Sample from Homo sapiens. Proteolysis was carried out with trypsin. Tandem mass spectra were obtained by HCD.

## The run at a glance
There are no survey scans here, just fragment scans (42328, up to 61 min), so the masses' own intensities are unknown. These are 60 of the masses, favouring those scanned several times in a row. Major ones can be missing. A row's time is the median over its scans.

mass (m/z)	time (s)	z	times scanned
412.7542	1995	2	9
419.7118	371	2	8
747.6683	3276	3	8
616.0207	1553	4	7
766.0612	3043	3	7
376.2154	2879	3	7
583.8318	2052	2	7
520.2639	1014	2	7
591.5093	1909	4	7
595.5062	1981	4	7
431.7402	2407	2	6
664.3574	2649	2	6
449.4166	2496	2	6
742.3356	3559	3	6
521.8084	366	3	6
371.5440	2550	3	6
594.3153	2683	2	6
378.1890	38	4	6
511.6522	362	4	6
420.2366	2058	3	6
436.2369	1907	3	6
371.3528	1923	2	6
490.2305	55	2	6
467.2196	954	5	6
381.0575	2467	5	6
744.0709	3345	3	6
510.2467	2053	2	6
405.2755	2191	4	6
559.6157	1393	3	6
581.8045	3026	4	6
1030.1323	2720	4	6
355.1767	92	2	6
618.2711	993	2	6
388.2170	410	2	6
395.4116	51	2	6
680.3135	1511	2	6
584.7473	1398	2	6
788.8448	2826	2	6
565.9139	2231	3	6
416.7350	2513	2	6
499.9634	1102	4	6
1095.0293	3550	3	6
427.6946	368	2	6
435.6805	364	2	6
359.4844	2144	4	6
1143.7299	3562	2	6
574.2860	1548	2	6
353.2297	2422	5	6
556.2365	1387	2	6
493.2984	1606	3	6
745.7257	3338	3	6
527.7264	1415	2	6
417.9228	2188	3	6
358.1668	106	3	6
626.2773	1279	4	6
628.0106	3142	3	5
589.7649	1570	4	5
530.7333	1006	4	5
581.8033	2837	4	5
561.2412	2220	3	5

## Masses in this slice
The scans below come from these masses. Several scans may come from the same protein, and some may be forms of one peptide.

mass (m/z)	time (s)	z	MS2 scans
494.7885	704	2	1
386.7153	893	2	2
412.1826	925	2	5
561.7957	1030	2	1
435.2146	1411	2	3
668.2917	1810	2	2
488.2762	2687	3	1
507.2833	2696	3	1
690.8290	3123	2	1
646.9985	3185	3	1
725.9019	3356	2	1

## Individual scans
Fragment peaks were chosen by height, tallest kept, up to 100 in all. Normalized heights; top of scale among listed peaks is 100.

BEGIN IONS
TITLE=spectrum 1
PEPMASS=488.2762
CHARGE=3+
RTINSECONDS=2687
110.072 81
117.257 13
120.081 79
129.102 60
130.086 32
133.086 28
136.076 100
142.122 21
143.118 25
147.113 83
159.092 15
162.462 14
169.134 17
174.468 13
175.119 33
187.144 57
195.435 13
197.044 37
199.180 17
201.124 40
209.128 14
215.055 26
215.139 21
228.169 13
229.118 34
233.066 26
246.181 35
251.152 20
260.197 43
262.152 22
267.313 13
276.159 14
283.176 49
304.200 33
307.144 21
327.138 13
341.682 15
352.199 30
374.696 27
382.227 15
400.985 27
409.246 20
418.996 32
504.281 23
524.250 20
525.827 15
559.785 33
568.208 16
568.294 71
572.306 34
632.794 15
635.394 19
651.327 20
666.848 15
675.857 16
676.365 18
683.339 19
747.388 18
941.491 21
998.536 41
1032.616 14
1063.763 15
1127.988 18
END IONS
Labelled peaks: 147.113 y1 | 246.181 y2 | 409.246 y3 | 572.306 y4 | 941.491 y7 | 998.536 y8 | 568.294 y9++ | 215.139 b2 | 635.394 b6 | 382.227 b7++ | 129.102 y1-H2O | 130.086 y1-NH3 | 228.169 y2-H2O | 683.339 y5-NH3 | 559.785 y9-NH3++ | 666.848 y11-NH3++ | 187.144 a2 | 352.199 internal-TLH | 110.072 immonium H | 136.076 immonium Y
Peptide: LTLHGLQQYYVK (secure)
From: ATP-dependent RNA helicase DDX39A (DDX39A, O00148) (or a close relative)

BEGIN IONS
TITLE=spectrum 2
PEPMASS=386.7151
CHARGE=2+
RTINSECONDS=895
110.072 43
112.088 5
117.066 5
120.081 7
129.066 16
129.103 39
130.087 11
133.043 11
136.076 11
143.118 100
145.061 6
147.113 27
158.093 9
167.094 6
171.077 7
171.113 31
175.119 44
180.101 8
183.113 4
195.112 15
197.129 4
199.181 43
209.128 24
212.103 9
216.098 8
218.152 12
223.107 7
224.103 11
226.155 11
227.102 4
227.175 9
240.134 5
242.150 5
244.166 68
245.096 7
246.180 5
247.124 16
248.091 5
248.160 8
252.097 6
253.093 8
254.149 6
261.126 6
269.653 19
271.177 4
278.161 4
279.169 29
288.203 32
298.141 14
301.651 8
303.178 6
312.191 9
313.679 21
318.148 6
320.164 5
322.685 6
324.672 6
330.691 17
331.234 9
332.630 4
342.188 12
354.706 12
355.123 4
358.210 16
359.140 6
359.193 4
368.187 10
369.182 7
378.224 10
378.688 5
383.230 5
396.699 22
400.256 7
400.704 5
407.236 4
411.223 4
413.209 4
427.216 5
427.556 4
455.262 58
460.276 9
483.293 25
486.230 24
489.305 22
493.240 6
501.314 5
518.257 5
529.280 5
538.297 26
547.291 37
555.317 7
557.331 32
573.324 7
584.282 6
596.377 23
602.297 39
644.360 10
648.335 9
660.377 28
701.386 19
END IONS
Labelled peaks: 147.113 y1 | 218.152 y2 | 331.234 y3 | 460.276 y4 | 557.331 y5 | 279.169 y5++ | 644.360 y6 | 322.685 y6++ | 129.066 b2 | 216.098 b3 | 129.103 y1-H2O | 130.087 y1-NH3 | 313.679 y6-H2O++
Peptide: GASPELAK (probable)
From: Actin filament-associated protein 1-like 1 (AFAP1L1, Q8TED9)

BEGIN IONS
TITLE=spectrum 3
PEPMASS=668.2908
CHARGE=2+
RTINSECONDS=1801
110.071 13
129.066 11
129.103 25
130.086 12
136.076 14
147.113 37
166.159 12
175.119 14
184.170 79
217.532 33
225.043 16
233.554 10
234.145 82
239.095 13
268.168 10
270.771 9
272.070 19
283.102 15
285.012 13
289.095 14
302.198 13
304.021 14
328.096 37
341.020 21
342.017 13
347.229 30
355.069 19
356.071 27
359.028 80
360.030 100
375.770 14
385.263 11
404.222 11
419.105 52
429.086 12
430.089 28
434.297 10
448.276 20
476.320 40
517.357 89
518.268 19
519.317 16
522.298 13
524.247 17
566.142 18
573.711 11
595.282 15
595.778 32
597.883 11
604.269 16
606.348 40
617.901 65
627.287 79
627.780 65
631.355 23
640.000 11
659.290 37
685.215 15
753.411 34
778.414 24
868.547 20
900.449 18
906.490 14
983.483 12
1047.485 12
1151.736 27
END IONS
Labelled peaks: 147.113 y1 | 234.145 y2 | 347.229 y3 | 448.276 y4 | 519.317 y5 | 606.348 y6 | 753.411 y7 | 900.449 y8 | 1047.485 y9 | 524.247 y9++ | 604.269 y10++ | 289.095 b2 | 129.103 y1-H2O | 130.086 y1-NH3 | 983.483 y9-CH4SO | 272.070 b2-NH3 | 419.105 b3-NH3 | 566.142 b4-NH3 | 659.290 precursor-H2O++
Peptide: QC[+57.0215]M[+15.9949]M[+15.9949]FSATLSK (secure)
From: ATP-dependent RNA helicase DDX39A (DDX39A, O00148)

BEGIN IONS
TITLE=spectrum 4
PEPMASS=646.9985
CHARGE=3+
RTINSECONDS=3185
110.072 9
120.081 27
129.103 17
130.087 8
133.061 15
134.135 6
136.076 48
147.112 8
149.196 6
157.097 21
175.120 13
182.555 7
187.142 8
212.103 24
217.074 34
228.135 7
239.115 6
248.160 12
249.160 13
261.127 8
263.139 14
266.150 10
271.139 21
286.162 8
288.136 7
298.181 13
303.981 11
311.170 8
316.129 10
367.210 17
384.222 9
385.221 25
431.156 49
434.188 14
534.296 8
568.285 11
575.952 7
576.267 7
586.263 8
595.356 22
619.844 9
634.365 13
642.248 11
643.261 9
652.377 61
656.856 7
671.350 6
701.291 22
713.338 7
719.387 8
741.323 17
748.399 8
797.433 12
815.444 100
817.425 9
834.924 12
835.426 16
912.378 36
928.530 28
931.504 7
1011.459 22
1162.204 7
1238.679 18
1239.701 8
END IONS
Labelled peaks: 147.112 y1 | 248.160 y2 | 385.221 y3 | 595.356 y5 | 298.181 y5++ | 652.377 y6 | 815.444 y7 | 928.530 y8 | 1238.679 y11 | 619.844 y11++ | 834.924 y14++ | 157.097 b2 | 271.139 b3 | 586.263 b5 | 701.291 b6 | 912.378 b8 | 1011.459 b9 | 130.087 y1-NH3 | 367.210 y3-H2O | 634.365 y6-H2O | 797.433 y7-H2O | 129.103 a2 | 212.103 internal-NP | 239.115 internal-HT | 288.136 internal-PW[+31.9898]-CO | 311.170 internal-PNV | 316.129 internal-PW[+31.9898] | 431.156 internal-PW[+31.9898]D | 642.248 internal-PW[+31.9898]DPN | 741.323 internal-PW[+31.9898]DPNV | 110.072 immonium H | 136.076 immonium Y | 835.426 y14++ 13C
Peptide: VGNPW[+31.9898]DPNVLYGPLHTK (probable)
From: Alpha-aminoadipic semialdehyde dehydrogenase (ALDH7A1, P49419)

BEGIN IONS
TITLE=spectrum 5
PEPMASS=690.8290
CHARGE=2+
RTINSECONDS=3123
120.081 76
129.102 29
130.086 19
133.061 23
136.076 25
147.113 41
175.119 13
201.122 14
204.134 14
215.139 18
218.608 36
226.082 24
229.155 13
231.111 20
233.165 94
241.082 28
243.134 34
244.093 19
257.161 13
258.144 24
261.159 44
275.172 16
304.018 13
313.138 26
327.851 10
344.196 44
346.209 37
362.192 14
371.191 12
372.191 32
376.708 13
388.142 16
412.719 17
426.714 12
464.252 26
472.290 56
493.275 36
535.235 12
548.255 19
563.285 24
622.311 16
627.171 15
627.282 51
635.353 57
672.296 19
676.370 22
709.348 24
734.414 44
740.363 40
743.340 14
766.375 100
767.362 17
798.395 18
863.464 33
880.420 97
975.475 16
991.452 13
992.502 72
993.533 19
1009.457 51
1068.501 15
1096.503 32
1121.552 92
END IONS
Labelled peaks: 147.113 y1 | 275.172 y2 | 346.209 y3 | 493.275 y4 | 622.311 y5 | 709.348 y6 | 766.375 y7 | 880.420 y8 | 1009.457 y9 | 372.191 b3 | 672.296 b6 | 129.102 y1-H2O | 130.086 y1-NH3 | 257.161 y2-H2O | 258.144 y2-NH3 | 991.452 y9-H2O | 231.111 a2 | 344.196 a3 | 120.081 immonium F
Peptide: [-17.0265]-QFIENGSEFAQK (secure)
From: Extracellular glycoprotein lacritin (LACRT, Q9GZZ8)

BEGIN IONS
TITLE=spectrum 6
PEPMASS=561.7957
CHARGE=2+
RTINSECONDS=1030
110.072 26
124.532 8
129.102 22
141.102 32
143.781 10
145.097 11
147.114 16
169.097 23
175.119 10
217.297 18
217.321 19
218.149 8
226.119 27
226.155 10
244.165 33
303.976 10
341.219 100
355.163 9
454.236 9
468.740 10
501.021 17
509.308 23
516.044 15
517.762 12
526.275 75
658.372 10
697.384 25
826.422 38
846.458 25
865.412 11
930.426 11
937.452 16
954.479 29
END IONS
Labelled peaks: 147.114 y1 | 244.165 y2 | 341.219 y3 | 509.308 y5 | 697.384 y7 | 826.422 y8 | 954.479 y9 | 526.275 y10++ | 169.097 b2 | 129.102 y1-H2O | 226.155 y2-H2O | 937.452 y9-NH3 | 468.740 y9-H2O++ | 517.762 y10-NH3++ | 141.102 a2 | 226.119 internal-PQ | 355.163 internal-PQE
Peptide: APQESTPAPPK (secure)
From: ATP-dependent RNA helicase DDX39A (DDX39A, O00148)

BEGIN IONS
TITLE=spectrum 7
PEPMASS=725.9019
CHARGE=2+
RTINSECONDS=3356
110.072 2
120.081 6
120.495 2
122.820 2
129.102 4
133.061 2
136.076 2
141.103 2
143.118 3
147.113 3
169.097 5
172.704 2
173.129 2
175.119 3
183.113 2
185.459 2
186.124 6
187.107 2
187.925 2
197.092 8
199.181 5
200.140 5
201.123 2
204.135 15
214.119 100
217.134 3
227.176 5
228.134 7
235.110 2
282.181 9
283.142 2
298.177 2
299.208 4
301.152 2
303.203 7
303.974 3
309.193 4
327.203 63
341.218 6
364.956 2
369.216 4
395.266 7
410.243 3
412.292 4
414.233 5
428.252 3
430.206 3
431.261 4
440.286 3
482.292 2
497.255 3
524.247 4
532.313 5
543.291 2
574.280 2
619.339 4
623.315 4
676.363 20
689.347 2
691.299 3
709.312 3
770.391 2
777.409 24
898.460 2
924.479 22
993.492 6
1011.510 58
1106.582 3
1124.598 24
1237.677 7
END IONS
Labelled peaks: 147.113 y1 | 204.135 y2 | 303.203 y3 | 431.261 y4 | 532.313 y5 | 619.339 y6 | 676.363 y7 | 777.409 y8 | 924.479 y9 | 1011.510 y10 | 1124.598 y11 | 1237.677 y12 | 214.119 b2 | 327.203 b3 | 440.286 b4 | 129.102 y1-H2O | 187.107 y2-NH3 | 414.233 y4-NH3 | 993.492 y10-H2O | 497.255 y10-H2O++ | 1106.582 y11-H2O | 197.092 b2-NH3 | 309.193 b3-H2O | 186.124 a2 | 299.208 a3 | 412.292 a4 | 173.129 internal-LS-CO | 183.113 internal-LS-H2O | 199.181 internal-LL-CO | 200.140 internal-NL-CO | 201.123 internal-LS | 227.176 internal-LL | 228.134 internal-NL | 235.110 internal-SF | 341.218 internal-NLL | 428.252 internal-NLLS | 120.081 immonium F
Peptide: VNLLSFTGSTQVGK (secure)
From: Alpha-aminoadipic semialdehyde dehydrogenase (ALDH7A1, P49419)

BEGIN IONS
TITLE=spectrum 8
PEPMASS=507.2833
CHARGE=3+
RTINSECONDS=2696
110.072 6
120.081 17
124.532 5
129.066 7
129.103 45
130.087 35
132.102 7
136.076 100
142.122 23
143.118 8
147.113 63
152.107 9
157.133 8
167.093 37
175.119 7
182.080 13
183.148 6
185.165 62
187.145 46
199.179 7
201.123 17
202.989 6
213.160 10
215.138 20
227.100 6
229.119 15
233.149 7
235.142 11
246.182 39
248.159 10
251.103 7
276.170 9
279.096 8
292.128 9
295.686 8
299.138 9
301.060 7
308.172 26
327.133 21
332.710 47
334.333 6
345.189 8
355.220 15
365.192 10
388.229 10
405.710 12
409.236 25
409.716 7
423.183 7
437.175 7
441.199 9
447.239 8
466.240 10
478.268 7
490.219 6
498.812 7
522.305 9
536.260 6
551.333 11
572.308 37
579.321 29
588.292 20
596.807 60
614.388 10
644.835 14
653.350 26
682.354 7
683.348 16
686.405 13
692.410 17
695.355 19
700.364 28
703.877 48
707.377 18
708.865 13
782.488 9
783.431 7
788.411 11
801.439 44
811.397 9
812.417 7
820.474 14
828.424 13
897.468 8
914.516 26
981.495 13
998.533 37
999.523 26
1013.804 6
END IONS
Compared with scan 1, this peptide measures about 57.02 Da heavier. Shared peaks include that scan's b2, y1, y2, y4 and y8. Shifted by that mass, divided by the ion's charge: scan 1's b6 to 692.410, y9++ to 596.807.
Labelled peaks: 147.113 y1 | 246.182 y2 | 572.308 y4 | 700.364 y5 | 828.424 y6 | 998.533 y8 | 596.807 y9++ | 653.350 y10++ | 703.877 y11++ | 215.138 b2 | 522.305 b4 | 579.321 b5 | 692.410 b6 | 820.474 b7 | 129.103 y1-H2O | 130.087 y1-NH3 | 683.348 y5-NH3 | 811.397 y6-NH3 | 981.495 y8-NH3 | 588.292 y9-NH3++ | 644.835 y10-NH3++ | 695.355 y11-NH3++ | 187.145 a2 | 551.333 a5 | 292.128 internal-QY | 299.138 internal-YY-CO | 308.172 internal-LH[+57.0215] | 327.133 internal-YY | 365.192 internal-LH[+57.0215]G | 466.240 internal-TLH[+57.0215]G | 110.072 immonium H | 136.076 immonium Y
Peptide: LTLH[+57.0215]GLQQYYVK (probable)
From: ATP-dependent RNA helicase DDX39A (DDX39A, O00148) (or a close relative)

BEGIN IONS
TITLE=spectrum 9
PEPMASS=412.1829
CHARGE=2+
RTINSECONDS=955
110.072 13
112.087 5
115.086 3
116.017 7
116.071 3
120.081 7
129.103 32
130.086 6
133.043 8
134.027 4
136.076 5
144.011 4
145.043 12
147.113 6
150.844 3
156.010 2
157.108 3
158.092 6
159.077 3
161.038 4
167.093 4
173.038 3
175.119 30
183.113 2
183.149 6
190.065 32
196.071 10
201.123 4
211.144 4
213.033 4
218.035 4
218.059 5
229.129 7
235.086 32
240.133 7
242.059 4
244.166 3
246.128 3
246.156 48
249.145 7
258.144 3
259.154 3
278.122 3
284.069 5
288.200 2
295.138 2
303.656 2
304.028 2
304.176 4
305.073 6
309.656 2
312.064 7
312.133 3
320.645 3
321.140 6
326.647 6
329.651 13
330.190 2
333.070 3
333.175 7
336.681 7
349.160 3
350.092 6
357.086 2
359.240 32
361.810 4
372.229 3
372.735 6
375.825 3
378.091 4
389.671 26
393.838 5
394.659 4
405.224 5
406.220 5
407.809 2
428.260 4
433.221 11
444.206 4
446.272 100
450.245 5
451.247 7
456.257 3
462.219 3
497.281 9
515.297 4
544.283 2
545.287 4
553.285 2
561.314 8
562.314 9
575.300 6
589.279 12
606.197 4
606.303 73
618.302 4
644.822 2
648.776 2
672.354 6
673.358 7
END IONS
Labelled peaks: none made
Peptide: no reliable match

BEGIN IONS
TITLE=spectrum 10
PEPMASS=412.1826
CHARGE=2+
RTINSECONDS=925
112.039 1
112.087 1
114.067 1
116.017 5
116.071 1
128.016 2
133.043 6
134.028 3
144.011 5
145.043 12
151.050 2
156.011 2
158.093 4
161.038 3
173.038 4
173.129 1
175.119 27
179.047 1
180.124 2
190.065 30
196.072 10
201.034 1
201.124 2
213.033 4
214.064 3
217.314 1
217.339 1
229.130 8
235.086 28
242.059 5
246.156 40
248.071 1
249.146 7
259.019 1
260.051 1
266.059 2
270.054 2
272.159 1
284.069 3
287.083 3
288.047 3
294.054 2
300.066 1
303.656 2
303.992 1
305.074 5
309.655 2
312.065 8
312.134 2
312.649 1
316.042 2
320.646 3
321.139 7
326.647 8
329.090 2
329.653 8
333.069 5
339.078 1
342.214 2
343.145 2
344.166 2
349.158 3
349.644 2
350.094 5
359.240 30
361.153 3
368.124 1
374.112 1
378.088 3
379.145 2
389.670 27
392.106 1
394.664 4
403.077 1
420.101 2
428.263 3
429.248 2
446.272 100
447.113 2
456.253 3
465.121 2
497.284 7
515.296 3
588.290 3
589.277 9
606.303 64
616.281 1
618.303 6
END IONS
Labelled peaks: 175.119 y1 | 446.272 y4 | 606.303 y5 | 303.656 y5++ | 378.088 b3 | 158.093 y1-NH3 | 428.263 y4-H2O | 429.248 y4-NH3 | 588.290 y5-H2O | 589.277 y5-NH3 | 133.043 a1 | 190.065 a2 | 350.094 a3 | 173.129 internal-IS-CO | 201.124 internal-IS | 272.159 internal-AIS | 112.087 immonium R-NH3
Peptide: C[+57.0215]GC[+57.0215]AISR (uncertain)
From: Zinc finger BED domain-containing protein 4 (ZBED4, O75132), if the peptide is right

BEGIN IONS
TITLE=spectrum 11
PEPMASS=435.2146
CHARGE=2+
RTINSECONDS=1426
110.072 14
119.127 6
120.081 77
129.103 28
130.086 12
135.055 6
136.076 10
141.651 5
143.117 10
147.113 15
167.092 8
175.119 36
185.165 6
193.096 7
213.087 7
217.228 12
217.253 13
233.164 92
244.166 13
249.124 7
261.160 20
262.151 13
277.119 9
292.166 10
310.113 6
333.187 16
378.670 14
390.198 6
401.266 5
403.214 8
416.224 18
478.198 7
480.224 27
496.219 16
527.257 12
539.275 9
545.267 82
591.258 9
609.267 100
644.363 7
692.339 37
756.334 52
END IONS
Labelled peaks: 175.119 y1 | 262.151 y2 | 333.187 y3 | 480.224 y4 | 609.267 y5 | 756.334 y6 | 378.670 y6++ | 261.160 b2 | 390.198 b3 | 416.224 y4-CH4SO | 545.267 y5-CH4SO | 591.258 y5-H2O | 692.339 y6-CH4SO | 233.164 a2 | 403.214 precursor-CH4SO++ | 249.124 internal-FE-CO | 277.119 internal-FE | 120.081 immonium F
Peptide: LFEM[+15.9949]ASR (secure)
From: Ribosomal RNA processing protein 1 homolog A (RRP1, P56182)

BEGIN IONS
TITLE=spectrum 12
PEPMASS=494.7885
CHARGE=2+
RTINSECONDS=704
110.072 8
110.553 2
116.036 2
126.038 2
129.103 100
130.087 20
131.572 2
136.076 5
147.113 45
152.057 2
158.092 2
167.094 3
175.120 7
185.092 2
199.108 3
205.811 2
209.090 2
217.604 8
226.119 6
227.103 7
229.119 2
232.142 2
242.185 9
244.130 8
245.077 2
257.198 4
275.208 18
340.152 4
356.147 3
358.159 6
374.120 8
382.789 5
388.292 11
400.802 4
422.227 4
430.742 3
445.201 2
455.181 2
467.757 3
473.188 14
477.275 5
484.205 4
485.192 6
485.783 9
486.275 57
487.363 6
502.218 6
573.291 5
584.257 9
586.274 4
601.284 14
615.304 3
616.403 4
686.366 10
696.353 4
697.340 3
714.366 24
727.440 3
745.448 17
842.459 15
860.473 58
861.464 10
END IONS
Labelled peaks: 147.113 y1 | 275.208 y2 | 388.292 y3 | 487.363 y4 | 616.403 y5 | 745.448 y6 | 860.473 y7 | 430.742 y7++ | 244.130 b2 | 502.218 b4 | 601.284 b5 | 714.366 b6 | 842.459 b7 | 129.103 y1-H2O | 130.087 y1-NH3 | 257.198 y2-H2O | 727.440 y6-H2O | 422.227 y7-NH3++ | 226.119 b2-H2O | 227.103 b2-NH3 | 356.147 b3-NH3 | 484.205 b4-H2O | 485.192 b4-NH3 | 584.257 b5-NH3 | 696.353 b6-H2O | 697.340 b6-NH3 | 573.291 a5 | 485.783 precursor-H2O++ | 486.275 precursor-NH3++ | 229.119 internal-EV | 242.185 internal-LK | 245.077 internal-DE | 340.152 internal-EEV-H2O | 358.159 internal-EEV | 374.120 internal-DEE | 473.188 internal-DEEV
Peptide: KDEEVLKK (secure)
From: ATP-dependent RNA helicase DDX39A (DDX39A, O00148) (or a close relative)

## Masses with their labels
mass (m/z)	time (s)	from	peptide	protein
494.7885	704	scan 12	KDEEVLKK	DDX39A (or a close relative)
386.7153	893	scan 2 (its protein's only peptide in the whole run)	GASPELAK	AFAP1L1 (rests on one peptide)
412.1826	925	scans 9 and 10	C[+57.0215]GC[+57.0215]AISR (uncertain)	ZBED4, if the peptide is right
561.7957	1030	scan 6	APQESTPAPPK	DDX39A
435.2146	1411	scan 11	LFEM[+15.9949]ASR	RRP1
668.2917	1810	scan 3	QC[+57.0215]M[+15.9949]M[+15.9949]FSATLSK	DDX39A
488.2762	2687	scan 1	LTLHGLQQYYVK	DDX39A (or a close relative)
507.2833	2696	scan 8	LTLH[+57.0215]GLQQYYVK	DDX39A (or a close relative)
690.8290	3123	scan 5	[-17.0265]-QFIENGSEFAQK	LACRT
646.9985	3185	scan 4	VGNPW[+31.9898]DPNVLYGPLHTK	ALDH7A1
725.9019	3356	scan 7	VNLLSFTGSTQVGK	ALDH7A1

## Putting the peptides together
- Scans 1, 3, 6, 8 and 12: 4 peptides of ATP-dependent RNA helicase DDX39A (DDX39A, O00148). These scans cover residues 21-31, 155-162, 222-232 and 256-267 of its 427 residues. 2 of the peptides could also come from a close relative.
- Scans 4 and 7: 2 peptides of Alpha-aminoadipic semialdehyde dehydrogenase (ALDH7A1, P49419). These scans cover residues 267-280 and 359-375 of its 539 residues.